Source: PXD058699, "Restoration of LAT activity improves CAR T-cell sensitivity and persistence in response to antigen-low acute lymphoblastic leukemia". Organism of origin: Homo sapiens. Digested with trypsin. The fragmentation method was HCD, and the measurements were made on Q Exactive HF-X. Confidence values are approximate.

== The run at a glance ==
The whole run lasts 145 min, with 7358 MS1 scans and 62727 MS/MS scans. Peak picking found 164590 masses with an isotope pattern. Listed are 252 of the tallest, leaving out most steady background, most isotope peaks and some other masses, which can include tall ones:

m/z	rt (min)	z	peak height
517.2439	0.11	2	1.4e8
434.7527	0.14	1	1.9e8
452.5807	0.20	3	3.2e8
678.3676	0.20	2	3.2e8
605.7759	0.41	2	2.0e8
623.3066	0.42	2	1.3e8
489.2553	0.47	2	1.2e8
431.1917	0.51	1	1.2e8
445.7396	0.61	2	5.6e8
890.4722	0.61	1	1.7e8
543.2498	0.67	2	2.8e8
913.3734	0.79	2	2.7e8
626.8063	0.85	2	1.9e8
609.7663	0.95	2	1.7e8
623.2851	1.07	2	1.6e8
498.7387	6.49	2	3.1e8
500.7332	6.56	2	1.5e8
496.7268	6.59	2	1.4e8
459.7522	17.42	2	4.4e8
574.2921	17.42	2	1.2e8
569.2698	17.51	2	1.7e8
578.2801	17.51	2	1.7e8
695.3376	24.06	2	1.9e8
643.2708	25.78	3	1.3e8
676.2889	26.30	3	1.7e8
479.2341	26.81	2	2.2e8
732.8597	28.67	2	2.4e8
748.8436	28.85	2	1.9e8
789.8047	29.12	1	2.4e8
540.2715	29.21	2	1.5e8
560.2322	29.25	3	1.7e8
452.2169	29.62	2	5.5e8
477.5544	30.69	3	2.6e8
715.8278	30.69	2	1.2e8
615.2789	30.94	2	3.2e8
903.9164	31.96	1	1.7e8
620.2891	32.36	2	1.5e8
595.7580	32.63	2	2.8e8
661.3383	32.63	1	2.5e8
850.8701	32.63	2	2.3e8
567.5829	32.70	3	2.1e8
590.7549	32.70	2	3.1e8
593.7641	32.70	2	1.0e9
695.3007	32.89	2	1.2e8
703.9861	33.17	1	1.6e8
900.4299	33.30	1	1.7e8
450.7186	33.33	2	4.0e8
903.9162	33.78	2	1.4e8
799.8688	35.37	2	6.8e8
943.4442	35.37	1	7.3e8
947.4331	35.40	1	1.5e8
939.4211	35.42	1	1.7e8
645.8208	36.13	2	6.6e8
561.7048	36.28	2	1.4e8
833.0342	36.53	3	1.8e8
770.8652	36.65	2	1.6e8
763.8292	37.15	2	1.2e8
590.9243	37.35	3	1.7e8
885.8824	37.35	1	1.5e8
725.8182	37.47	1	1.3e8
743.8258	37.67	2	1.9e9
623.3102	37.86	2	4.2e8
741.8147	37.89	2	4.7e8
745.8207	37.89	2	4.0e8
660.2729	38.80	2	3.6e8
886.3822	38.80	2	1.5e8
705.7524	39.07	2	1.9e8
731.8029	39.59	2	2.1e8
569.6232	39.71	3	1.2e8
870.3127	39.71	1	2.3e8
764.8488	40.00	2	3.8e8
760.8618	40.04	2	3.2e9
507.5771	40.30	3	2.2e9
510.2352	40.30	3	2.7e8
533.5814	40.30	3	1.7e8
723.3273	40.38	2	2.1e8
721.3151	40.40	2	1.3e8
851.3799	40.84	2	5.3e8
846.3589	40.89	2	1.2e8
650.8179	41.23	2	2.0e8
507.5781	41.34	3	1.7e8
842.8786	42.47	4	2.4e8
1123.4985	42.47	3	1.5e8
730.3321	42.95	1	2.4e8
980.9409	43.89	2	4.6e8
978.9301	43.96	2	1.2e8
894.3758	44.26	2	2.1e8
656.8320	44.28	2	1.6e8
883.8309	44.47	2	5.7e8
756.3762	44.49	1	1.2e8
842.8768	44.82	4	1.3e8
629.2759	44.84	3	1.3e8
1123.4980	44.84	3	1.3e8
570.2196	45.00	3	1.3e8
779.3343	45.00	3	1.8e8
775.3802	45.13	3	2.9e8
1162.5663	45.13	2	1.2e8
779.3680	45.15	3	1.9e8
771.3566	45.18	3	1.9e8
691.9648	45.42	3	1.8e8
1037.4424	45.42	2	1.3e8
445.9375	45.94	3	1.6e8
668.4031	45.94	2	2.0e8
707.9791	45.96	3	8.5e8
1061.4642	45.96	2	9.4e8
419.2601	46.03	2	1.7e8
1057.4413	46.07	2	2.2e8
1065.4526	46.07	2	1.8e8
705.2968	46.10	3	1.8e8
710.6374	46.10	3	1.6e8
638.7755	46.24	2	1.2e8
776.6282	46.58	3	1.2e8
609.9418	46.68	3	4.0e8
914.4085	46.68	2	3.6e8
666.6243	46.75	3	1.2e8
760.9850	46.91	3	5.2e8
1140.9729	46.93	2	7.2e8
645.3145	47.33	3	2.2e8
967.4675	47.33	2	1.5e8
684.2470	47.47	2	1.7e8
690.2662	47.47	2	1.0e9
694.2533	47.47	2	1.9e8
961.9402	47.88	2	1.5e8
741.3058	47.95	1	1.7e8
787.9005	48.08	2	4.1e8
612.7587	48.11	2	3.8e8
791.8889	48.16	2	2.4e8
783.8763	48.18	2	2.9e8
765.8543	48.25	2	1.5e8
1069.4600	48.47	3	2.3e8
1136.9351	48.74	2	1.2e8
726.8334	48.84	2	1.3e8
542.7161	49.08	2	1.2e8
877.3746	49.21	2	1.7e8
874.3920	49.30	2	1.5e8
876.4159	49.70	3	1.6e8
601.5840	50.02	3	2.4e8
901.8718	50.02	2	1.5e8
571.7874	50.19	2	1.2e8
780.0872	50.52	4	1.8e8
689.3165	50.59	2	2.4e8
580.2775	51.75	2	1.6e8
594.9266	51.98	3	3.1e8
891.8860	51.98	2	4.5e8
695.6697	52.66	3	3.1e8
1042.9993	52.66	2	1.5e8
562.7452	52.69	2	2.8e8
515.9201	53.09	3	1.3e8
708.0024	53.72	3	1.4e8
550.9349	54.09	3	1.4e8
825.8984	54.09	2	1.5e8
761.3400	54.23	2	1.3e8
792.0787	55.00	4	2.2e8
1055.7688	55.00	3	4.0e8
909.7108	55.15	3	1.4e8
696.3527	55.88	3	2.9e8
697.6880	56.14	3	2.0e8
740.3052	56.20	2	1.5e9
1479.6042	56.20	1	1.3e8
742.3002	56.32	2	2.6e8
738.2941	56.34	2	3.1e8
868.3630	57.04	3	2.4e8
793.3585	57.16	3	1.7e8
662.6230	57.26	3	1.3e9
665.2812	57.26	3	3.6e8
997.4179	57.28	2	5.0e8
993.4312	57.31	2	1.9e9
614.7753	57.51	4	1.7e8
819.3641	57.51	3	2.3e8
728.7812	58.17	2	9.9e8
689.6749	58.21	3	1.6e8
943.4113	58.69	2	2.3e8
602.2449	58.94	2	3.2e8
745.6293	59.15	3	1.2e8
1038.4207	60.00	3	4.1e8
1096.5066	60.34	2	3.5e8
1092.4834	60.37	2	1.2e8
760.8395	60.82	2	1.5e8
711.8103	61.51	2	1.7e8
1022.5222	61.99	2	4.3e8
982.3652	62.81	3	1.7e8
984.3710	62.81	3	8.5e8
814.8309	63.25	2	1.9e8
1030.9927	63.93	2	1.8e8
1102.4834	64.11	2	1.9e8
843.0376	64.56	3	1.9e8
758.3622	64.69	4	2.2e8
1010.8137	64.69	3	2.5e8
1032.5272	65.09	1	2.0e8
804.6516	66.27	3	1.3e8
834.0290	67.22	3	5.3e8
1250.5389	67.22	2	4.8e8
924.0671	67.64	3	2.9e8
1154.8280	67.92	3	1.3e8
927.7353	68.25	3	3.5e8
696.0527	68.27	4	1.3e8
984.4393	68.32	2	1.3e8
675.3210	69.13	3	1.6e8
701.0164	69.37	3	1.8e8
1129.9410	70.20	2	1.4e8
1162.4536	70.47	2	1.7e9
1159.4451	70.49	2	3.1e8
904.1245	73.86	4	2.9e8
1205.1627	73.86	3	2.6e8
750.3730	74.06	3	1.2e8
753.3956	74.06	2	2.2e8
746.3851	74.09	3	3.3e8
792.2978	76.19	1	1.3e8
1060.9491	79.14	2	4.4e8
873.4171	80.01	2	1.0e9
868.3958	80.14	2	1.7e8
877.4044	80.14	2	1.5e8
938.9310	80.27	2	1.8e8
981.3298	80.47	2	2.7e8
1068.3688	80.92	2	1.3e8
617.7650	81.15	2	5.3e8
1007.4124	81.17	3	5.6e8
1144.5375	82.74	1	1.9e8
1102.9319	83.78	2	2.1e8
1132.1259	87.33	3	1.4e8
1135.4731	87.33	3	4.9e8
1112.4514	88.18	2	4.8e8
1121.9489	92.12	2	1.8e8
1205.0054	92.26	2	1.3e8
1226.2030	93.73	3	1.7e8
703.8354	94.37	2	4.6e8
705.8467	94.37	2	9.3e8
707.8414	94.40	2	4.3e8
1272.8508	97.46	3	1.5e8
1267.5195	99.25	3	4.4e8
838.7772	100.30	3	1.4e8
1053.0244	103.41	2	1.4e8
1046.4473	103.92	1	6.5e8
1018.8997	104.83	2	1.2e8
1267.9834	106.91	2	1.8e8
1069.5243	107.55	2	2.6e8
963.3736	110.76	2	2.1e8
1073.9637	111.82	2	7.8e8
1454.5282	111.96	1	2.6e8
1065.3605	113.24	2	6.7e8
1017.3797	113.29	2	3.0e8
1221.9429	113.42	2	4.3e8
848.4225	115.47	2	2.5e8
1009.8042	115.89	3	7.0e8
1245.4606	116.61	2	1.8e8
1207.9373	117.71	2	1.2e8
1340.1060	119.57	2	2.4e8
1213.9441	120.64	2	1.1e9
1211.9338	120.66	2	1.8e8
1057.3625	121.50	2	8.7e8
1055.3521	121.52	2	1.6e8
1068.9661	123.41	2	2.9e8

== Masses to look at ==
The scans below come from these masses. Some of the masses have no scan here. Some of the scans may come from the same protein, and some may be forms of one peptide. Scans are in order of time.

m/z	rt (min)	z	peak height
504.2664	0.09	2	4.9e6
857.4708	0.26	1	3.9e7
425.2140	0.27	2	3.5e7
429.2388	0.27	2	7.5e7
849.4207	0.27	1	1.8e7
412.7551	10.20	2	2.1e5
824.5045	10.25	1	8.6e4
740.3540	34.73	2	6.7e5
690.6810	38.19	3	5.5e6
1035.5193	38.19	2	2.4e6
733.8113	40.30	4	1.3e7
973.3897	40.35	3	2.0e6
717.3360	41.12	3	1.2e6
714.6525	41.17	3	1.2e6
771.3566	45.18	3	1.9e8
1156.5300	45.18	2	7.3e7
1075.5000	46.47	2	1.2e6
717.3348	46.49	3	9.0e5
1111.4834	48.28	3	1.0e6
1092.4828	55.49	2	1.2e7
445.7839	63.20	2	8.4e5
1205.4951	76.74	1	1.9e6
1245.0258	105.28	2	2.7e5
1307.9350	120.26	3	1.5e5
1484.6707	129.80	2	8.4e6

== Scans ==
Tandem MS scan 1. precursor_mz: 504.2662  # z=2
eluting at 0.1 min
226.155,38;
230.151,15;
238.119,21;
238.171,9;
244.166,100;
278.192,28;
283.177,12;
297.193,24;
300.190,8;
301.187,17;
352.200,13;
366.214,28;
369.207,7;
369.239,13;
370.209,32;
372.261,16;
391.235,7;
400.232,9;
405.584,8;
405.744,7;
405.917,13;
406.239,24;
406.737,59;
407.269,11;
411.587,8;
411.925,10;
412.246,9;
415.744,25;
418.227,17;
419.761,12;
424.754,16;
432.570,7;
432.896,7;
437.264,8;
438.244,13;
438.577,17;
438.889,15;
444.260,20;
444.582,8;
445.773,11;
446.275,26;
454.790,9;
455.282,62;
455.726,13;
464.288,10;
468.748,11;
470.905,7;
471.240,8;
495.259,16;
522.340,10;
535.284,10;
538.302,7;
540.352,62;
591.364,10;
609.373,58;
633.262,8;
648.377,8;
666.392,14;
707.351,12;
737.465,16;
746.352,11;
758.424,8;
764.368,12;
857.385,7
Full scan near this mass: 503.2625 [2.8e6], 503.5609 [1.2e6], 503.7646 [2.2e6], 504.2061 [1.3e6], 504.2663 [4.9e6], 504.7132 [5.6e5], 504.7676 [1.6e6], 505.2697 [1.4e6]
Assignment: ATKS(ph)PAKPK
Estimated probability: 90%
Source protein: Histone H1.5 (H1-5, P16401)
Fragment ions: y2-H2O 226.16; int TK 230.15; y2 244.17; b3-H2O 283.18; int PAK 297.19; b3 301.19; y7-H3PO4^2 369.24; b4-H3PO4 370.21; y3 372.26; y7^2 418.23; y8-H3PO4^2 419.76; precursor-H3PO4^2 455.28; y8^2 468.75; precursor-H2O^2 495.26; b6-H3PO4 538.30; y5 540.35; y6-H3PO4 609.37; b7-H3PO4 666.39; y6 707.35; y7-H3PO4 737.47; b7-H2O 746.35; b7 764.37

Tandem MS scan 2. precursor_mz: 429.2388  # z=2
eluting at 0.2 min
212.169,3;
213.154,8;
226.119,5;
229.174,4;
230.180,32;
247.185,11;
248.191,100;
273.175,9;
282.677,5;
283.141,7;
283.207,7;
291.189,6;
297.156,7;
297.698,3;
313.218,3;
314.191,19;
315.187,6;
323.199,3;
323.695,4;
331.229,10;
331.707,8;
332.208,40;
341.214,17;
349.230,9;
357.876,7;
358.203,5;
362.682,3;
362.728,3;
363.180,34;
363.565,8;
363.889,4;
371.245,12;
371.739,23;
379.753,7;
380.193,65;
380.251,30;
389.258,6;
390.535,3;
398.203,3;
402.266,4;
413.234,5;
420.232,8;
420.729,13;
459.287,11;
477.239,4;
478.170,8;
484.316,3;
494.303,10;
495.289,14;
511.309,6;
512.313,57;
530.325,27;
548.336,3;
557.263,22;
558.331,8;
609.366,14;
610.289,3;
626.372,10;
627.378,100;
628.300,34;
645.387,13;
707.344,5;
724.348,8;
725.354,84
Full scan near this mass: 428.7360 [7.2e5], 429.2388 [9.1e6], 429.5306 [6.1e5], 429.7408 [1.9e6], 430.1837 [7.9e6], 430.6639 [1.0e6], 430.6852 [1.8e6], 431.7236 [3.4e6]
Assignment: K(+4)PAGAT(ph)PK(+4)
Estimated probability: 90%
Source protein: Histone H1.5 (H1-5, P16401)
Fragment ions: b2-H2O 212.17; b2-NH3 213.15; int PAG 226.12; b2 230.18; y2 248.19; b3-H2O 283.21; int PAGA 297.16; y7-H3PO4^2 314.19; y3-H3PO4 331.23; b4-NH3 341.21; y7^2 363.18; precursor-H3PO4^2 380.25; y4-H3PO4 402.27; precursor-H2O^2 420.23; precursor-NH3^2 420.73; y5-H3PO4 459.29; int PAGAT(ph) 478.17; b6-H3PO4 512.31; y6-H3PO4 530.33; y5 557.26; b7-H3PO4 609.37; b6 610.29; y7-H3PO4 627.38; y6 628.30; b7 707.34; y7 725.35

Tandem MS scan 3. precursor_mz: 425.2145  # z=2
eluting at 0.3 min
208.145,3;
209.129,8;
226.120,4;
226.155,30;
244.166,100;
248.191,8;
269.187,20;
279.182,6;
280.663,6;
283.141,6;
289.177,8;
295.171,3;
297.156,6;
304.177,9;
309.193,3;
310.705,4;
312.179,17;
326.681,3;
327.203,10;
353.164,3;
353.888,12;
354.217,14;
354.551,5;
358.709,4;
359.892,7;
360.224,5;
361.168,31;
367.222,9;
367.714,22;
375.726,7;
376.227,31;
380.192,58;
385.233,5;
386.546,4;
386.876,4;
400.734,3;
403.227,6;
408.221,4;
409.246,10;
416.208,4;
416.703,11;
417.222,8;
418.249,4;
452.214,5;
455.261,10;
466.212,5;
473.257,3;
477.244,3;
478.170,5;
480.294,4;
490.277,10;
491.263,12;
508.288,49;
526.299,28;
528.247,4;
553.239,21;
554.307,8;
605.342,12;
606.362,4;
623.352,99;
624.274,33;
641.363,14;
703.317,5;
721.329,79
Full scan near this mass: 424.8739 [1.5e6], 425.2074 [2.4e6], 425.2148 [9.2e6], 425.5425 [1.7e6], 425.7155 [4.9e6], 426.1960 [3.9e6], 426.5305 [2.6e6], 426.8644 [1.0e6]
Assignment: KPAGAT(ph)PK
Estimated probability: 99%
Source protein: Histone H1.5 (H1-5, P16401)
Fragment ions: b2-H2O 208.15; b2-NH3 209.13; int PAG 226.12; b2 226.16; y2 244.17; b3-H2O 279.18; int PAGA 297.16; y7-H3PO4^2 312.18; y3-H3PO4 327.20; b4 354.22; y7^2 361.17; precursor-H3PO4^2 376.23; b5-NH3 408.22; precursor-H2O^2 416.21; precursor-NH3^2 416.70; y5-H3PO4 455.26; int PAGAT(ph) 478.17; b6-H3PO4 508.29; y6-H3PO4 526.30; y5 553.24; b7-H3PO4 605.34; y7-H3PO4 623.35; y6 624.27; b7 703.32; y7 721.33

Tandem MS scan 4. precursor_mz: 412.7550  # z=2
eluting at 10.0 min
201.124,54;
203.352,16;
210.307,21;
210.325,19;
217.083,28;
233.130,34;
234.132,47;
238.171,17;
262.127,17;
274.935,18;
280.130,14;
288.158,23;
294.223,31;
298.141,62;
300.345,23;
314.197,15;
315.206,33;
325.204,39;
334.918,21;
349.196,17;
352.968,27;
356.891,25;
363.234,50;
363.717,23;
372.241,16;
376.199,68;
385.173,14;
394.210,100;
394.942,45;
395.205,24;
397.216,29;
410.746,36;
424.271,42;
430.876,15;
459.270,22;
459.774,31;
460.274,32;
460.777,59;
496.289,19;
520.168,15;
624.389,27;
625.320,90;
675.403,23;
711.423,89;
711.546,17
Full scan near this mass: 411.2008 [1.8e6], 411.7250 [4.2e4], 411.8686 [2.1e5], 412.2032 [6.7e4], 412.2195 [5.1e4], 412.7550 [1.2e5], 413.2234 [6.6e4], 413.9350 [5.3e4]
Assignment: ISTVVSSK(+4)
Estimated probability: 99%
Source protein: Signal recognition particle 14 kDa protein (SRP14, P37108)
Fragment ions: b2 201.12; y2 238.17; y3 325.20; y4 424.27; y6 624.39; y7 711.42

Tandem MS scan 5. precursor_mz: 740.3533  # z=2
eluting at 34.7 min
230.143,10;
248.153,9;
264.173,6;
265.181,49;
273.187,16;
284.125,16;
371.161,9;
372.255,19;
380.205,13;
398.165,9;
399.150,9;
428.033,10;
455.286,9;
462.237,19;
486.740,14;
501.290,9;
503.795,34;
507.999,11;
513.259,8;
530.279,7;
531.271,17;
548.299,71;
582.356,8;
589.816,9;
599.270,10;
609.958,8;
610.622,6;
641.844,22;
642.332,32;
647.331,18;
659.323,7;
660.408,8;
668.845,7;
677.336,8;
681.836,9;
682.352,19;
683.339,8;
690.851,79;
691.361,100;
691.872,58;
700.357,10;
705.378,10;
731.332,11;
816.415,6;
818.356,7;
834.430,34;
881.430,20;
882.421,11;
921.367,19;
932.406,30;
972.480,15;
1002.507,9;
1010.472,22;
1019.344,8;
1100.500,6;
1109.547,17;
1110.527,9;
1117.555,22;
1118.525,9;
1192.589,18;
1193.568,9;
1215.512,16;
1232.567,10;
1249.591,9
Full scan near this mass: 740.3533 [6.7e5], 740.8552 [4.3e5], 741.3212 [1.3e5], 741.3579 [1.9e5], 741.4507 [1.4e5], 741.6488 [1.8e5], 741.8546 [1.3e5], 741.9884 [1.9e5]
Assignment: K(+4)GT(ph)VEGFEPADNK(+4)
Estimated probability: 99%
Source protein: Signal recognition particle 14 kDa protein (SRP14, P37108)
Fragment ions: y2-NH3 248.15; y2 265.18; b3-H3PO4 273.19; int PAD 284.13; b3 371.16; b4-H3PO4 372.26; y3 380.21; int PADN 398.17; b5-H3PO4 501.29; y5-H2O 530.28; y5-NH3 531.27; y5 548.30; b5 599.27; y6-H2O 659.32; y6 677.34; precursor-H3PO4^2 691.36; b7-H3PO4 705.38; precursor-H2O^2 731.33; b8-H3PO4 834.43; y8 881.43; b8 932.41; b10-H3PO4 1002.51; y9 1010.47; b10 1100.50; y10 1109.55; b11-H3PO4 1117.56; y11-H3PO4 1192.59; b11 1215.51; y12-H3PO4 1249.59

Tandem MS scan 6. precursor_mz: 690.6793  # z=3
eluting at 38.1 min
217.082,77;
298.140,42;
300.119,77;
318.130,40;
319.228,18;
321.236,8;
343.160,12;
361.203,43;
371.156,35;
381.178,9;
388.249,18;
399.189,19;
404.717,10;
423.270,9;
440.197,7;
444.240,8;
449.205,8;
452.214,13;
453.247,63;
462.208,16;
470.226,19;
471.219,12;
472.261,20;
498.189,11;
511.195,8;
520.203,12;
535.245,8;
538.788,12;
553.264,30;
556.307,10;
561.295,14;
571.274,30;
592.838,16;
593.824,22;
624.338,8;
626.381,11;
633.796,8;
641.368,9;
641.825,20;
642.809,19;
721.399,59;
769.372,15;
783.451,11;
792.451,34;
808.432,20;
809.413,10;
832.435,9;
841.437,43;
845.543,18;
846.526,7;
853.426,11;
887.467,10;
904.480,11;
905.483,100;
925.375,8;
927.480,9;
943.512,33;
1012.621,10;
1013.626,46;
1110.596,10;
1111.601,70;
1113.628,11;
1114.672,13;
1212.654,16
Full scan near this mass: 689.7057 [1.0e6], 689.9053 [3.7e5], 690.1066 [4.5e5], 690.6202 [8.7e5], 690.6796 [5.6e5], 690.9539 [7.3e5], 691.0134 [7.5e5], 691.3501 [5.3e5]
Assignment: SETAPAETATPAPVEK(+4)S(ph)PAK(+4)
Estimated probability: 90%
Source protein: Histone H1.5 (H1-5, P16401)
Fragment ions: b2 217.08; int PAE 298.14; b3-H2O 300.12; b3 318.13; y3 319.23; b4-H2O 371.16; y4-H3PO4 388.25; int ETAP 399.19; y8-H3PO4^2 423.27; int PAETA 470.23; y8^2 472.26; y10^2 556.31; int PAETAT 571.27; int PAPVEK(+4) 626.38; y16-H3PO4^2 792.45; y16-H2O^2 832.44; y16^2 841.44; y18^2 927.48; y8 943.51; y10-H3PO4 1013.63; y10 1111.60; y11-H3PO4 1114.67; y11 1212.65

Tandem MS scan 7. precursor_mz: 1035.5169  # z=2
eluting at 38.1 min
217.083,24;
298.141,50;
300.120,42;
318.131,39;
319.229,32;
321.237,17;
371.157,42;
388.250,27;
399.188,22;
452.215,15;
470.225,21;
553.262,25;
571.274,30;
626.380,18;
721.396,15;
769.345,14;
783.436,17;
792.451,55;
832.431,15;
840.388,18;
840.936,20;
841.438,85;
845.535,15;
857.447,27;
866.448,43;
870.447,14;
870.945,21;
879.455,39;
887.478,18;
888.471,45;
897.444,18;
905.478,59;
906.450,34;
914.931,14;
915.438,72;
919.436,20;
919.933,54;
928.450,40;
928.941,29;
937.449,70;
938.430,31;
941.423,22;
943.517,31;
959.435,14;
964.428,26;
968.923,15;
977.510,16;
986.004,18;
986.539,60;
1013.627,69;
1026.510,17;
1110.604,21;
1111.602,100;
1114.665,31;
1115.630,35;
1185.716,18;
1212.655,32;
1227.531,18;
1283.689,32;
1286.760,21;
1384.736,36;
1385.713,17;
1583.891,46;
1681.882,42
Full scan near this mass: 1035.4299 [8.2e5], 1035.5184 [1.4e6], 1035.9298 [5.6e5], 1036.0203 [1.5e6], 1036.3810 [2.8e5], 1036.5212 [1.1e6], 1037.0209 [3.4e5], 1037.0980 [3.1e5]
The same neutral mass as scan 6, at another charge and at about the same time. The peaks in common include that scan's b2, b3, y3, y8, y10, y11 and y16^2.
Assignment: SETAPAETATPAPVEK(+4)S(ph)PAK(+4)
Estimated probability: 99%
Source protein: Histone H1.5 (H1-5, P16401)
Fragment ions: b2 217.08; int PAE 298.14; b3-H2O 300.12; b3 318.13; y3 319.23; b4-H2O 371.16; y4-H3PO4 388.25; int ETAP 399.19; int PAETA 470.23; int PAETAT 571.27; int PAPVEK(+4) 626.38; b8-H2O 769.35; y16-H3PO4^2 792.45; y16-H2O^2 832.43; y16^2 841.44; y8-H3PO4 845.54; b10-H2O 941.42; y8 943.52; b10 959.44; precursor-H3PO4^2 986.54; y10-H3PO4 1013.63; precursor-H2O^2 1026.51; y10 1111.60; y11-H3PO4 1114.67; y12-H3PO4 1185.72; y11 1212.66; y12 1283.69; y13-H3PO4 1286.76; y13 1384.74; y16-H3PO4 1583.89; y16 1681.88

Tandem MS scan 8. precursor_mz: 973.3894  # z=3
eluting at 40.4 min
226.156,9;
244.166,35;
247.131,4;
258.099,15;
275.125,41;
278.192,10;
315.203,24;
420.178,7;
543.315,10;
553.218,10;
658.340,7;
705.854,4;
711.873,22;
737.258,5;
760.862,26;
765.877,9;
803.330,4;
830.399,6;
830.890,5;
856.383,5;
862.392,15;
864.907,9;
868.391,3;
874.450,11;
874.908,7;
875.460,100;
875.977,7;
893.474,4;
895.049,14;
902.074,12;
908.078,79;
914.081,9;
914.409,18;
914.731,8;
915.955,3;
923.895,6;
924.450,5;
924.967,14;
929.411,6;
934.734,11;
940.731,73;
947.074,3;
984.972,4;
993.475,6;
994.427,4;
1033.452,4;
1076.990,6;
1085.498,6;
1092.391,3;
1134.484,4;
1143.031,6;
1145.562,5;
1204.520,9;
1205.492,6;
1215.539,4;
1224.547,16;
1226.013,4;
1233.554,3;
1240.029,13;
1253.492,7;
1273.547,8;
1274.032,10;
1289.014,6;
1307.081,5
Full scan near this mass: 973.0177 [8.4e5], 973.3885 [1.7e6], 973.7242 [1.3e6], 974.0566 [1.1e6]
Assignment: HHYDS(ph)DEKS(ph)ETRENGVTDDLDAPK
Estimated probability: 75%
Lower-ranked matches: HHYDS(ph)DEKSETRENGVT(ph)DDLDAPK - 10%
Localization is not certain.
Source protein: ATP-dependent RNA helicase DDX50 (DDX50, Q9BQ39)
Fragment ions (top candidate): y2-H2O 226.16; y2 244.17; a2 247.13; b2 275.13; y3 315.20; b3-H2O 420.18; y5 543.32; b4 553.22; y6 658.34; b6-H3PO4 737.26; y14^2 765.88; y15^2 830.40; y16-H3PO4^2 864.91; precursor-H3PO4^3 940.73; y18-H3PO4^2 993.48; y18-H2O^2 1033.45; b8 1092.39; y20-H3PO4^2 1134.48; b21-H3PO4^2 1253.49; y22-H3PO4^2 1273.55; b22-H3PO4^2 1289.01

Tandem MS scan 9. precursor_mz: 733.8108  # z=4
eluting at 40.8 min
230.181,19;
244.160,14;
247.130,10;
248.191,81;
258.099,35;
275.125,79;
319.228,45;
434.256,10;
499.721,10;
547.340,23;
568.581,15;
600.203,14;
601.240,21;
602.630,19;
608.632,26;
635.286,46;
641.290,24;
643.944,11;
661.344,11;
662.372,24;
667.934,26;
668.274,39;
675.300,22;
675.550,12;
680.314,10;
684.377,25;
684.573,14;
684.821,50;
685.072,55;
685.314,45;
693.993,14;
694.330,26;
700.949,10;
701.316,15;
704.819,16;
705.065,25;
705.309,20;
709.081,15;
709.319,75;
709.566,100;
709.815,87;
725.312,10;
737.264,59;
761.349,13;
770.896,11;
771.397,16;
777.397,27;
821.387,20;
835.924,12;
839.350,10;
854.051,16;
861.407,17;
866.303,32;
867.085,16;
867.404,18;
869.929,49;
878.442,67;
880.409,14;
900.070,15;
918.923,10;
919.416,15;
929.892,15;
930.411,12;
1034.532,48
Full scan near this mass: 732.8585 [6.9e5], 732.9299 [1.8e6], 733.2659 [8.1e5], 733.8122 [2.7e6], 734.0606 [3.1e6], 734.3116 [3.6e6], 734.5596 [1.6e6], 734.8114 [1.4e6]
Assignment: HHYDS(ph)DEK(+4)S(ph)ETR(+6)ENGVTDDLDAPK(+4)
Estimated probability: 80%
Lower-ranked matches: HHYDS(ph)DEK(+4)SET(ph)R(+6)ENGVTDDLDAPK(+4) - 20%
Localization is not certain.
Source protein: ATP-dependent RNA helicase DDX50 (DDX50, Q9BQ39)
Fragment ions (top candidate): y2-H2O 230.18; a2 247.13; y2 248.19; b2 275.13; y3 319.23; y4 434.26; b8-H3PO4^2 499.72; y5 547.34; y6 662.37; precursor-H3PO4^4 709.32; precursor-H3PO4^4 isotope 709.57; precursor-H3PO4^4 2nd isotope 709.82; b6-H3PO4 737.26; y14^2 770.90; y14^2 isotope 771.40; y7 777.40; y8-NH3 861.41; b7-H3PO4 866.30; y16-H3PO4^2 869.93; y8 878.44; y16^2 918.92; y16^2 isotope 919.42; y10 1034.53

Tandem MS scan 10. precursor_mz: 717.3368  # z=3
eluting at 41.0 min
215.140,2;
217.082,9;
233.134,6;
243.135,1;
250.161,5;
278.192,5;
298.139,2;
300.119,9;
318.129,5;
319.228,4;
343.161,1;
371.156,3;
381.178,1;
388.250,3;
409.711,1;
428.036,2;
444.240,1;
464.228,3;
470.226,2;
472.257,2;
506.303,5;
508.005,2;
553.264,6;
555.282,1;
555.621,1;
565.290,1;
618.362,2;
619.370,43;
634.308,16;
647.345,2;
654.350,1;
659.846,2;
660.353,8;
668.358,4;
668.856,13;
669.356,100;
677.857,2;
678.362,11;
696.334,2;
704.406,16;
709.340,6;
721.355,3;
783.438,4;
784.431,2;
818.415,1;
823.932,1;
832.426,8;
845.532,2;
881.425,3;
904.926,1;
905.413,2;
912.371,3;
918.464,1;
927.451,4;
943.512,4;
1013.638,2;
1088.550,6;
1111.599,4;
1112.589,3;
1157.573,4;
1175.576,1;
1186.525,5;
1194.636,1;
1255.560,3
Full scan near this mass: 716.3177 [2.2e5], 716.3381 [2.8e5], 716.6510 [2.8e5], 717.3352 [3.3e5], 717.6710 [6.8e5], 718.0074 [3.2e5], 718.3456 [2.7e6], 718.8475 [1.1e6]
Relative to scan 7, the neutral mass is about 79.97 Da heavier. Recurring here: scan 7's b2, b3, y3, y8 and y10. Shifted by that mass, divided by the ion's charge: that scan's y16^2 to 881.43.
Assignment: SETAPAETAT(ph)PAPVEK(+4)S(ph)PAK(+4)
Estimated probability: 80%
Lower-ranked matches: SETAPAET(ph)ATPAPVEK(+4)S(ph)PAK(+4) - 5%
Localization is not certain.
Source protein: Histone H1.5 (H1-5, P16401)
Fragment ions (top candidate): b2 217.08; b3-H2O 300.12; b3 318.13; y3 319.23; b4-H2O 371.16; y4-H3PO4 388.25; y8^2 472.26; y16-H3PO4^2 832.43; y8-H3PO4 845.53; y16^2 881.43; y18-H3PO4^2 918.46; y8 943.51; y10-H3PO4 1013.64; y10 1111.60; y11-H3PO4 1194.64

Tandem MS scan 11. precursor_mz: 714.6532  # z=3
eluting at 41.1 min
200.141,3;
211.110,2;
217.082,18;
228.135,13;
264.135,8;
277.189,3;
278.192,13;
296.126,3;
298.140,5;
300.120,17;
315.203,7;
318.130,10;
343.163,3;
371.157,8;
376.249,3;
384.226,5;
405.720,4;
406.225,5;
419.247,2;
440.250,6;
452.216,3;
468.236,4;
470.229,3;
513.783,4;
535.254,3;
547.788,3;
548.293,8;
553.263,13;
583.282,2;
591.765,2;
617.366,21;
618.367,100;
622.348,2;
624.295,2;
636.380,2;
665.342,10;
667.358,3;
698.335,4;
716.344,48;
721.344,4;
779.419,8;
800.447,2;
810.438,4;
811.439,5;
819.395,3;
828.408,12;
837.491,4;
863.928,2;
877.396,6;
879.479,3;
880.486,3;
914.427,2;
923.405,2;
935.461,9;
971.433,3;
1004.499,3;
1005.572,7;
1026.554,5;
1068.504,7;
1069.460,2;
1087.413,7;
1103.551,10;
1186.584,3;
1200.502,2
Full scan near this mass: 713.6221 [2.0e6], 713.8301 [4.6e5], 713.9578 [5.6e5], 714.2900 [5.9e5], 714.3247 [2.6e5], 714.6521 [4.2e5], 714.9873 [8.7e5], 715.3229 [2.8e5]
Relative to scan 7, this peptide measures about 71.92 Da heavier. Recurring here: that scan's b2 and b3. Moved by the same mass, divided by the ion's charge: that scan's y16^2 to 877.40.
Assignment: SETAPAETAT(ph)PAPVEKS(ph)PAK
Estimated probability: 80%
Lower-ranked matches: SETAPAET(ph)ATPAPVEKS(ph)PAK - 10%
Localization is not certain.
Source protein: Histone H1.5 (H1-5, P16401)
Fragment ions (top candidate): y2-H2O 200.14; b2 217.08; int PAE 298.14; b3-H2O 300.12; y3 315.20; b3 318.13; b4-H2O 371.16; y4-H3PO4 384.23; y8-H3PO4^2 419.25; y8^2 468.24; int PAETA 470.23; y16-H3PO4^2 828.41; y8-H3PO4 837.49; y17-H3PO4^2 863.93; y16^2 877.40; y8 935.46; y10-H3PO4 1005.57; y10 1103.55; y11-H3PO4 1186.58

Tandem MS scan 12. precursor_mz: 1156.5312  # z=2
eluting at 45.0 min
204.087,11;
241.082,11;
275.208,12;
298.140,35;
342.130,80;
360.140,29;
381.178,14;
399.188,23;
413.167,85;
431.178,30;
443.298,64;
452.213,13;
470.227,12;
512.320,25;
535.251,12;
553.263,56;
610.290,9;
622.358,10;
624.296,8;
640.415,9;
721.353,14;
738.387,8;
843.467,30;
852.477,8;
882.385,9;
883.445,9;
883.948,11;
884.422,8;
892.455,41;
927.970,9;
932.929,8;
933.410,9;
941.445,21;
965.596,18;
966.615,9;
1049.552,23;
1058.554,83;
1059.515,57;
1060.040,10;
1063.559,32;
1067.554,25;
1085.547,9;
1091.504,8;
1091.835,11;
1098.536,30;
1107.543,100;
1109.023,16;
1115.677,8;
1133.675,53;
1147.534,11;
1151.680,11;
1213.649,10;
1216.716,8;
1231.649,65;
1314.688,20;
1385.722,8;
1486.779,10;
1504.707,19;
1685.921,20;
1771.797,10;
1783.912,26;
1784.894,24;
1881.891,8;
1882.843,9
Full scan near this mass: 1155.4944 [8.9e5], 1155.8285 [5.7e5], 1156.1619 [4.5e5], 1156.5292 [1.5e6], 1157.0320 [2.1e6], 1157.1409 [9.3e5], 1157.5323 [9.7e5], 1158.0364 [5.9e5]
Assignment: (ac)-SETAPAETAT(ph)PAPVEKS(ph)PAKK
Estimated probability: 95%
Source protein: Histone H1.5 (H1-5, P16401)
Fragment ions: b2-H2O 241.08; y2 275.21; int PAE 298.14; b3-H2O 342.13; b3 360.14; int ETAP 399.19; b4-H2O 413.17; b4 431.18; y4 443.30; int PAETA 470.23; y5-H3PO4 512.32; y5 610.29; int PAPVEK 622.36; y6-H3PO4 640.42; y6 738.39; b9-H2O 882.39; y17-H3PO4^2 892.46; y18-H3PO4^2 927.97; y17-NH3^2 932.93; y17^2 941.45; y9 1063.56; precursor-H3PO4^2 1107.54; y11-H3PO4 1133.68; precursor-H2O^2 1147.53; y11-H2O 1213.65; y11 1231.65; y12-H3PO4 1314.69; y13-H3PO4 1385.72; y14-H3PO4 1486.78; b17-H3PO4 1771.80; y17-H3PO4 1783.91; y17 1881.89

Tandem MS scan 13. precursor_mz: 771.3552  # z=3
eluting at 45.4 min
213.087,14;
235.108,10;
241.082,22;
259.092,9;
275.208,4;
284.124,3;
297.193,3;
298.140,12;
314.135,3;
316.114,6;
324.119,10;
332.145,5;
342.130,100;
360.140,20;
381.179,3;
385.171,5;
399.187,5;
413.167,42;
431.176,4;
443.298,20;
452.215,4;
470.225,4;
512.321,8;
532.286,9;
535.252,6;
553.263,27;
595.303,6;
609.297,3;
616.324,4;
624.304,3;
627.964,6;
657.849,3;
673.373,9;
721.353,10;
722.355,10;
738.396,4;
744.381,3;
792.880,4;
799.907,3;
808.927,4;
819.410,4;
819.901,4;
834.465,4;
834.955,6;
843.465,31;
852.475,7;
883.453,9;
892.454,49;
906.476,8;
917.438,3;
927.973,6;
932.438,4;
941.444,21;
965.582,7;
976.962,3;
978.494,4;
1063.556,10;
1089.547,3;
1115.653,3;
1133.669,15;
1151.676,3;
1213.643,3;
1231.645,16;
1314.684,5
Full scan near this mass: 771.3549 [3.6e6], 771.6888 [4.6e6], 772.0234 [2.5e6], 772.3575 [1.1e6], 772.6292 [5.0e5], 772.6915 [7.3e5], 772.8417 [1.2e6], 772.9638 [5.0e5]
The same neutral mass as scan 12, in a different charge state and at about the same time. Recurring here: that scan's b3, b4, y2, y4, y6, y9, y11 and y17^2.
Assignment: (ac)-SETAPAETAT(ph)PAPVEKS(ph)PAKK
Estimated probability: 98%
Source protein: Histone H1.5 (H1-5, P16401)
Fragment ions: b2-H2O 241.08; b2 259.09; y2 275.21; int PAK 297.19; int PAE 298.14; a3 332.15; b3-H2O 342.13; b3 360.14; int ETAP 399.19; b4-H2O 413.17; b4 431.18; y4 443.30; int PAETA 470.23; y5-H3PO4 512.32; y9^2 532.29; y11^2 616.32; y12-H3PO4^2 657.85; y6 738.40; y14^2 792.88; y17-H3PO4^2 892.45; y18-H3PO4^2 927.97; y17-H2O^2 932.44; y17^2 941.44; y9-H3PO4 965.58; y18^2 976.96; y19-H3PO4^2 978.49; y9 1063.56; y11-H3PO4 1133.67; y11-H2O 1213.64; y11 1231.65; y12-H3PO4 1314.68

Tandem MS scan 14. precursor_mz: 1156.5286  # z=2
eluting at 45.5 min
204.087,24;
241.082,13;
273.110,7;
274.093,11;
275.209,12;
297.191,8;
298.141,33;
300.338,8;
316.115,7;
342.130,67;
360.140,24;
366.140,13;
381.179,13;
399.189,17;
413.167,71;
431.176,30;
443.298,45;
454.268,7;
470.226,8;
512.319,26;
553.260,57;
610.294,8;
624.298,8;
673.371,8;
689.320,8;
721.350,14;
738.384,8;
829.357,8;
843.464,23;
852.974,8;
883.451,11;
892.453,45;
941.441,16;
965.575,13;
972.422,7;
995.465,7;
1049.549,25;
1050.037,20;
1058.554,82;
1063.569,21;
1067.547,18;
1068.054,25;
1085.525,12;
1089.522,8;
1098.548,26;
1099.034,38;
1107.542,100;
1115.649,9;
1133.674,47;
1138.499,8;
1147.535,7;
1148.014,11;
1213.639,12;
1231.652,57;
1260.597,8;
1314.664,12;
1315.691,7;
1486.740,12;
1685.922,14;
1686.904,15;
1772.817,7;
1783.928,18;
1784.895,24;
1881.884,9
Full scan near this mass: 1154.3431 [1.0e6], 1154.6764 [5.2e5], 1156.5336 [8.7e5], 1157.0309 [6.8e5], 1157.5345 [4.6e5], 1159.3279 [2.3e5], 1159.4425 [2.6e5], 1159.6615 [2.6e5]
Same neutral mass as scan 13, at another charge and at about the same time. The peaks in common include scan 13's b3, b4, y2, y4, y6, y9, y11 and y17^2.
Assignment: (ac)-SETAPAETAT(ph)PAPVEKS(ph)PAKK
Estimated probability: 98%
Source protein: Histone H1.5 (H1-5, P16401)
Fragment ions: b2-H2O 241.08; y2 275.21; int PAK 297.19; int PAE 298.14; b3-H2O 342.13; b3 360.14; int ETAP 399.19; b4-H2O 413.17; b4 431.18; y4 443.30; int PVEK 454.27; int PAETA 470.23; y5-H3PO4 512.32; y5 610.29; y6-NH3 721.35; y6 738.38; b8 829.36; y17-H3PO4^2 892.45; y17^2 941.44; y9-H3PO4 965.58; y9 1063.57; precursor-H3PO4^2 1107.54; y11-H3PO4 1133.67; precursor-H2O^2 1147.54; precursor-NH3^2 1148.01; y11-H2O 1213.64; y11 1231.65; y12-H3PO4 1314.66; y14-H3PO4 1486.74; y17-H3PO4 1783.93; y17 1881.88

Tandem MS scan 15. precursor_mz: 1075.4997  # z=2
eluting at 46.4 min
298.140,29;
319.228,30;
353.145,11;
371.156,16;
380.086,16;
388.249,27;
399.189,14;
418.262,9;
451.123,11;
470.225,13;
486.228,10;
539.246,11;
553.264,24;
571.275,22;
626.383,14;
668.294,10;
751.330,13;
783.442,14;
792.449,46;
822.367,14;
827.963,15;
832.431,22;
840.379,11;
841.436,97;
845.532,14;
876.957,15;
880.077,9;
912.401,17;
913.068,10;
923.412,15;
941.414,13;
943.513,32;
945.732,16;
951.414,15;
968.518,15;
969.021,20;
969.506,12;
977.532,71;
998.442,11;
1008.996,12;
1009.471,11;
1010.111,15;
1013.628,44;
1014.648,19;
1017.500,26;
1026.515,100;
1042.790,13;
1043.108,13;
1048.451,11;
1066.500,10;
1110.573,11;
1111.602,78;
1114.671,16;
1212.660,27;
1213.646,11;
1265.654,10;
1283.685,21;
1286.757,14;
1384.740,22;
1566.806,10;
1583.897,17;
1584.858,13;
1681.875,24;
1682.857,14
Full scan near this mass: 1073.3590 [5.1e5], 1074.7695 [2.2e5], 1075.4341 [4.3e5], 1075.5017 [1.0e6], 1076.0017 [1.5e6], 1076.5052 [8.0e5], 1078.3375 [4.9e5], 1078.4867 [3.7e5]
Against scan 7, the neutral mass is about 79.97 Da heavier. The peaks in common include scan 7's y3, y8, y10, y11, y12, y13, y16 and y16^2.
Assignment: S(ph)ETAPAETATPAPVEK(+4)S(ph)PAK(+4)
Estimated probability: 95%
Source protein: Histone H1.5 (H1-5, P16401)
Fragment ions: int PAE 298.14; y3 319.23; b4-H3PO4 371.16; b3-H2O 380.09; y4-H3PO4 388.25; int ETAP 399.19; b4-H2O 451.12; int PAETA 470.23; y4 486.23; b6-H3PO4 539.25; int PAETAT 571.28; int PAPVEK(+4) 626.38; b7-H3PO4 668.29; y16-H3PO4^2 792.45; y17-H3PO4^2 827.96; y16-H2O^2 832.43; b9-H3PO4 840.38; y16^2 841.44; y8-H3PO4 845.53; y17^2 876.96; b10-H3PO4 941.41; y8 943.51; y10-H3PO4 1013.63; precursor-H3PO4^2 1026.52; precursor-H2O^2 1066.50; y10 1111.60; y11-H3PO4 1114.67; y11 1212.66; y12 1283.69; y13-H3PO4 1286.76; y13 1384.74; b16-H3PO4 1566.81; y16-H3PO4 1583.90; y16 1681.88

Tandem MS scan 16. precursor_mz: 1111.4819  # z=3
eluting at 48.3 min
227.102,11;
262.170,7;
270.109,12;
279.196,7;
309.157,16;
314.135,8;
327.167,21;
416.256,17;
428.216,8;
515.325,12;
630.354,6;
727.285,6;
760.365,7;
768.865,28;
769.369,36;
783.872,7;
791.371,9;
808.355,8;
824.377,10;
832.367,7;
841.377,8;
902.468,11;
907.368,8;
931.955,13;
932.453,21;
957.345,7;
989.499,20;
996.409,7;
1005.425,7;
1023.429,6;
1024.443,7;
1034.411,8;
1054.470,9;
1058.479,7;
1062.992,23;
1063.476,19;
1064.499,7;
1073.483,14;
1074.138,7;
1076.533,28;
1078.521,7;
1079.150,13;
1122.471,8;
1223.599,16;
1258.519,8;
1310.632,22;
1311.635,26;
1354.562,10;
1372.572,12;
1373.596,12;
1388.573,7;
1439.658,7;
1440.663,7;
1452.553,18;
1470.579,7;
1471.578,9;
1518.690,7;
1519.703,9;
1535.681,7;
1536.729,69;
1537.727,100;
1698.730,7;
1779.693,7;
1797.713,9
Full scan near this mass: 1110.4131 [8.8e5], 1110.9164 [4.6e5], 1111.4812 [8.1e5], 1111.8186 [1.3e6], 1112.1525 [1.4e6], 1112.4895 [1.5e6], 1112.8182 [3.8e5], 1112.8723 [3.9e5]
Assignment: T(ph)NSDSALHQSTM(ox)TPTQPESFSSGSQDVHQK(+4)
Estimated probability: 35%
Lower-ranked matches: TNSDS(ph)ALHQSTM(ox)TPTQPESFSSGSQDVHQK(+4) - 30%; TNS(ph)DSALHQSTM(ox)TPTQPESFSSGSQDVHQK(+4) - 25%
Localization is not certain.
Source protein: CREB-regulated transcription coactivator 1 (CRTC1, Q6UUV9)
Fragment ions (top candidate): int PE 227.10; y2-NH3 262.17; y2 279.20; int PTQ-H2O 309.16; int PES 314.14; int PTQ 327.17; y3 416.26; int TPTQ 428.22; y4 515.33; y5 630.35; y14-NH3^2 760.37; y14^2 768.87; y14^2 isotope 769.37; b8-H3PO4 808.36; y15-NH3^2 824.38; y8 902.47; y17^2 931.96; y17^2 isotope 932.45; y9 989.50; b9 1034.41; y10 1076.53; y11 1223.60; y12 1310.63; y12 isotope 1311.64; b13-H3PO4 1372.57; y13 1439.66; y13 isotope 1440.66; b13-H2O 1452.55; b13 1470.58; b13 isotope 1471.58; y14-NH3 1519.70; y14 1536.73; y14 isotope 1537.73; b16-H3PO4 1698.73; b16-NH3 1779.69

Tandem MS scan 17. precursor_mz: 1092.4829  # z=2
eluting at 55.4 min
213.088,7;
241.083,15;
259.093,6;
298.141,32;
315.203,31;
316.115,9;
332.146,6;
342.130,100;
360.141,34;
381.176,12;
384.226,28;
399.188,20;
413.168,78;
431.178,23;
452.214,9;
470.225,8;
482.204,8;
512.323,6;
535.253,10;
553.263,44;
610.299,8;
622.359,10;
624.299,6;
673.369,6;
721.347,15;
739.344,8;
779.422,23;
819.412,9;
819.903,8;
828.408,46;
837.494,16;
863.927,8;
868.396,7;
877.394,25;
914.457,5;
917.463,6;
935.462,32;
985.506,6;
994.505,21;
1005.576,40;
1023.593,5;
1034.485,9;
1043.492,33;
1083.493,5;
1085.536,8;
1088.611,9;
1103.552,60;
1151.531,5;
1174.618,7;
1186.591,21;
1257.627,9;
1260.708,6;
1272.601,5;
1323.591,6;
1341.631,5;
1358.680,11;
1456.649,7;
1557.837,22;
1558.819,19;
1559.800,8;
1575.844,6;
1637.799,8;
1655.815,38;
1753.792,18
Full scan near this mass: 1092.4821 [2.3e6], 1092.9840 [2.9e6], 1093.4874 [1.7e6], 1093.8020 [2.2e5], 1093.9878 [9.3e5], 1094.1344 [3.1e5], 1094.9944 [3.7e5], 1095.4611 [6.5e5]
Against scan 14, the neutral mass is about 128.09 Da lighter. Recurring here: scan 14's b3 and b4. Moved by the same mass: that scan's y4 to 315.20 (y3 here), y5 to 482.20 (y4 here), y6 to 610.30 (y5 here), y9 to 935.46 (y8 here), y11 to 1103.55 (y10 here).
Assignment: (ac)-SETAPAETAT(ph)PAPVEKS(ph)PAK
Estimated probability: 98%
Source protein: Histone H1.5 (H1-5, P16401)
Fragment ions: b2-H2O 241.08; b2 259.09; int PAE 298.14; y3 315.20; a3 332.15; b3-H2O 342.13; b3 360.14; y4-H3PO4 384.23; int ETAP 399.19; b4-H2O 413.17; b4 431.18; int PAETA 470.23; y4 482.20; y5-H3PO4 512.32; y5 610.30; int PAPVEK 622.36; y6 739.34; y16-H3PO4^2 828.41; y17-H3PO4^2 863.93; y16-H2O^2 868.40; y16^2 877.39; y18-H3PO4^2 914.46; y8 935.46; y10-H3PO4 1005.58; precursor-H3PO4^2 1043.49; y10-H2O 1085.54; y10 1103.55; b12-H3PO4 1151.53; y11-H3PO4 1186.59; y12-H3PO4 1257.63; y13-H3PO4 1358.68; y13 1456.65; y16-H3PO4 1655.82; y16 1753.79

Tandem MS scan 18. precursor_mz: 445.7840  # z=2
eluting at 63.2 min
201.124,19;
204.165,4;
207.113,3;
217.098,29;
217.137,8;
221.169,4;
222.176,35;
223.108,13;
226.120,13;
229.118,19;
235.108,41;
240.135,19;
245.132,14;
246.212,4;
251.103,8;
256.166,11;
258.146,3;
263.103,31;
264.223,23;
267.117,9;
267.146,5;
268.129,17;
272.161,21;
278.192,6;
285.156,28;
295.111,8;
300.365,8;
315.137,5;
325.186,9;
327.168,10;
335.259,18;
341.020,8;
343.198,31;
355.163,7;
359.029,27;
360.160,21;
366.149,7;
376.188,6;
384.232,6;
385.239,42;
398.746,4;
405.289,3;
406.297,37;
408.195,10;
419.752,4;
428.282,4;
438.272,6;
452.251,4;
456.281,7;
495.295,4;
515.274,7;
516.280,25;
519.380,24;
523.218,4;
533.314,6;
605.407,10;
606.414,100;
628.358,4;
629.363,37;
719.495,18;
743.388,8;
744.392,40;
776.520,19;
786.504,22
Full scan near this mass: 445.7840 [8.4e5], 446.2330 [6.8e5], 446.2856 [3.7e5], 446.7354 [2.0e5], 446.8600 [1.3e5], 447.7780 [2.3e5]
Assignment: NGLSLAALK(+4)
Estimated probability: 99%
Source protein: Histone H1.5 (H1-5, P16401)
Fragment ions: int GLS-H2O 240.14; y2-H2O 246.21; int LAA 256.17; int GLS 258.15; y2 264.22; b3-H2O 267.15; b3-NH3 268.13; int SLA 272.16; b3 285.16; y3 335.26; int SLAA 343.20; b4-NH3 355.16; y4 406.30; y5 519.38; y6 606.41; y7 719.50; y8 776.52

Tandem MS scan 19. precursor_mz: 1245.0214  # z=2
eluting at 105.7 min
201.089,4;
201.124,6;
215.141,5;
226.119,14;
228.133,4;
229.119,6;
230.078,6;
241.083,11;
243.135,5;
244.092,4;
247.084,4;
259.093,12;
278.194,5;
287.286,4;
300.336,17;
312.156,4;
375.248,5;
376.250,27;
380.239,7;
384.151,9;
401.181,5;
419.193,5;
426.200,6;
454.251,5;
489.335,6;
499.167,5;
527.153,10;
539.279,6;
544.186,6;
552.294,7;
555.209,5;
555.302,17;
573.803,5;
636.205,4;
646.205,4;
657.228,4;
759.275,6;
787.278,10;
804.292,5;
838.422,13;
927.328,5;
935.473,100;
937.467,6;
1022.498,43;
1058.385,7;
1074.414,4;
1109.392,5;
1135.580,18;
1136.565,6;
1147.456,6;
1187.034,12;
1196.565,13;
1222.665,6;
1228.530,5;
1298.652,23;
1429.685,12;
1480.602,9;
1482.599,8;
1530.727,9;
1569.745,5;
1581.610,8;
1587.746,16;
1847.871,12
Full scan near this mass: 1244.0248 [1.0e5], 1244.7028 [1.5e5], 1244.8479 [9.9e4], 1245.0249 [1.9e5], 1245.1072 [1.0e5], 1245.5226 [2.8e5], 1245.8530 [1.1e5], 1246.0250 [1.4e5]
Assignment: QADS(ph)C(cam)PYGTMYLSPPADTSWR(+6)
Estimated probability: 99%
Source protein: CREB-regulated transcription coactivator 1 (CRTC1, Q6UUV9)
Fragment ions: int LS 201.12; b4-H3PO4 384.15; int PYGT 419.19; y3 454.25; b5-H3PO4 544.19; y4 555.30; b7-H3PO4 804.29; y7 838.42; y8 935.47; y9 1022.50; y10 1135.58; y11 1298.65; y12 1429.69; y13 1530.73; y14-H2O 1569.75; y14 1587.75; y16 1847.87

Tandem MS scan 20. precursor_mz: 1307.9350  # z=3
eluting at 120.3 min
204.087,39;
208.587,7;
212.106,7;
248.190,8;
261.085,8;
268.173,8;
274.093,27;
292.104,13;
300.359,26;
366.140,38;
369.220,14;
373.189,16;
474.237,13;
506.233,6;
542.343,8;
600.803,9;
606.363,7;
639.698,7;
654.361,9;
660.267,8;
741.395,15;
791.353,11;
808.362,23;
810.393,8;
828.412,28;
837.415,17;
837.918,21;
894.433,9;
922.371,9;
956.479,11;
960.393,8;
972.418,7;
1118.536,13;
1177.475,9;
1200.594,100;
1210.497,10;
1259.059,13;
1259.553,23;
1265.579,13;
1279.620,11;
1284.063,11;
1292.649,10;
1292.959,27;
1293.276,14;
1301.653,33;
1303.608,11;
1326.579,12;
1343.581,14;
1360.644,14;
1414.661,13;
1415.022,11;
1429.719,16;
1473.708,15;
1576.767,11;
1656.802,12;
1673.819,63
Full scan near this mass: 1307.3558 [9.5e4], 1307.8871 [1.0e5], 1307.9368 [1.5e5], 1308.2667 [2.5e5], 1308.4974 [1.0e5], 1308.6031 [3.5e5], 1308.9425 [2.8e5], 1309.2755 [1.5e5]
Assignment: GQYYGGS(ph)LPNVNQIGSGTM(ox)DLPFQTPFQSSGLDTSR(+6)
Estimated probability: 85%
Source protein: CREB-regulated transcription coactivator 1 (CRTC1, Q6UUV9)
Fragment ions: int PN 212.11; y2 268.17; y3 369.22; int PFQ 373.19; int PFQT 474.24; y11^2 600.80; y6 654.36; y7 741.40; b8-H3PO4 808.36; y8-H2O 810.39; y8 828.41; y15^2 837.42; y15^2 isotope 837.92; y9 956.48; b11-H3PO4 1118.54; y11 1200.59; y12 1301.65; b13-H3PO4 1360.64; y13 1429.72; b14-H3PO4 1473.71; y14 1576.77; y15-NH3 1656.80; y15 1673.82

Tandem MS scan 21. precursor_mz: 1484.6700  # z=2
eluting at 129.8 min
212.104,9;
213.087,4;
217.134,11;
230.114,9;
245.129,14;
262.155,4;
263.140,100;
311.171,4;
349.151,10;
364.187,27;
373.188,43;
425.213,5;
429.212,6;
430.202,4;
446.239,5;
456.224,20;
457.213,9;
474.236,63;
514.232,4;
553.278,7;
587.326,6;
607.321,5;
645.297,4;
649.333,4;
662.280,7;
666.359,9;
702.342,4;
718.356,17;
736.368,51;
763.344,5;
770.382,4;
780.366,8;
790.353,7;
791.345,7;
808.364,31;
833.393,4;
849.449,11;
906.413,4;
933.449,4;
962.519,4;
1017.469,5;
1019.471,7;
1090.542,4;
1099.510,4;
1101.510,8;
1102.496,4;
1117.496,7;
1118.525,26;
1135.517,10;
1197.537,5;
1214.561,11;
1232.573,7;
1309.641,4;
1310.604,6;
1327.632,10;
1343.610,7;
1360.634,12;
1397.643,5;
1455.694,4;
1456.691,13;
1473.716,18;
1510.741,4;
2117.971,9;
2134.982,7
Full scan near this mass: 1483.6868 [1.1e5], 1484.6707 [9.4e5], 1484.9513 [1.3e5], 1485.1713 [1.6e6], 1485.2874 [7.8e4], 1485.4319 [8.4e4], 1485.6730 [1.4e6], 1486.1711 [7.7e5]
Assignment: GQYYGGS(ph)LPNVNQIGSGTMDLPFQTPF
Estimated probability: 90%
Source protein: CREB-regulated transcription coactivator 1 (CRTC1, Q6UUV9)
Fragment ions: int PN 212.10; int QT 230.11; y2-H2O 245.13; y2 263.14; int PNV 311.17; b3 349.15; y3 364.19; int PFQ 373.19; int PNVN 425.21; int NVNQ 456.22; int MDLP 457.21; y4-H2O 474.24; int PNVNQ 553.28; int PNVNQI 666.36; y6-H2O 718.36; y6 736.37; b8-H3PO4 808.36; y7 849.45; b11-H3PO4 1118.53; b12-H3PO4 1232.57; b13-H3PO4 1360.63; y13 1397.64; b14-H3PO4 1473.72; y14 1510.74; b21-H3PO4 2134.98

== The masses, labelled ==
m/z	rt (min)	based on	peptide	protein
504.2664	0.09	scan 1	ATKS(ph)PAKPK	H1-5
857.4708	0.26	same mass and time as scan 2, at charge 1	K(+4)PAGAT(ph)PK(+4)	H1-5
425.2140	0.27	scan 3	KPAGAT(ph)PK	H1-5
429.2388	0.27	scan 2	K(+4)PAGAT(ph)PK(+4)	H1-5
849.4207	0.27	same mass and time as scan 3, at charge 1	KPAGAT(ph)PK	H1-5
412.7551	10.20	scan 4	ISTVVSSK(+4)	SRP14
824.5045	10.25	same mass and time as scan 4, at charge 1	ISTVVSSK(+4)	SRP14
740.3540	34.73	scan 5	K(+4)GT(ph)VEGFEPADNK(+4)	SRP14
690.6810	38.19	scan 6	SETAPAETATPAPVEK(+4)S(ph)PAK(+4)	H1-5
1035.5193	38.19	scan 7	SETAPAETATPAPVEK(+4)S(ph)PAK(+4)	H1-5
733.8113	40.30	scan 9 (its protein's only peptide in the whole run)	HHYDS(ph)DEK(+4)S(ph)ETR(+6)ENGVTDDLDAPK(+4) (site uncertain)	DDX50 (rests on one peptide)
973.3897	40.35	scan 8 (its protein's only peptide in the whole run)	HHYDS(ph)DEKS(ph)ETRENGVTDDLDAPK (site uncertain)	DDX50 (rests on one peptide)
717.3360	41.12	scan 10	SETAPAETAT(ph)PAPVEK(+4)S(ph)PAK(+4) (site uncertain)	H1-5
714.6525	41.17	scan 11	SETAPAETAT(ph)PAPVEKS(ph)PAK (site uncertain)	H1-5
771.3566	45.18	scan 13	(ac)-SETAPAETAT(ph)PAPVEKS(ph)PAKK	H1-5
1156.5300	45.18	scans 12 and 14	(ac)-SETAPAETAT(ph)PAPVEKS(ph)PAKK	H1-5
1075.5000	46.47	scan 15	S(ph)ETAPAETATPAPVEK(+4)S(ph)PAK(+4)	H1-5
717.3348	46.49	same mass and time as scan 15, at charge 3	S(ph)ETAPAETATPAPVEK(+4)S(ph)PAK(+4)	H1-5
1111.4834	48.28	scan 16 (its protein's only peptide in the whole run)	T(ph)NSDSALHQSTM(ox)TPTQPESFSSGSQDVHQK(+4) (site uncertain)	CRTC1 (rests on one peptide)
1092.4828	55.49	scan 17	(ac)-SETAPAETAT(ph)PAPVEKS(ph)PAK	H1-5
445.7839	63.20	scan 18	NGLSLAALK(+4)	H1-5
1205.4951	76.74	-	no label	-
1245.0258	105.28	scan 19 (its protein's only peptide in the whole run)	QADS(ph)C(cam)PYGTMYLSPPADTSWR(+6)	CRTC1 (rests on one peptide)
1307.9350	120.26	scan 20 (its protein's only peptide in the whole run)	GQYYGGS(ph)LPNVNQIGSGTM(ox)DLPFQTPFQSSGLDTSR(+6)	CRTC1 (rests on one peptide)
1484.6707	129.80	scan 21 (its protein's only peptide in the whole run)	GQYYGGS(ph)LPNVNQIGSGTMDLPFQTPF	CRTC1 (rests on one peptide)

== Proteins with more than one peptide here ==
- Scans 1, 2, 3, 6, 7, 10, 11, 12, 13, 14, 15, 17 and 18: 5 peptides of Histone H1.5 (H1-5, P16401). These scans cover residues 2-22, 58-66, 133-140 and 186-194 of its 226 residues.
- Scans 4 and 5: 2 peptides of Signal recognition particle 14 kDa protein (SRP14, P37108). These scans cover residues 43-55 and 67-74 of its 136 residues.
- Scans 16, 19, 20 and 21: 4 peptides of CREB-regulated transcription coactivator 1 (CRTC1, Q6UUV9). These scans cover residues 58-93, 127-147 and 149-178 of its 634 residues.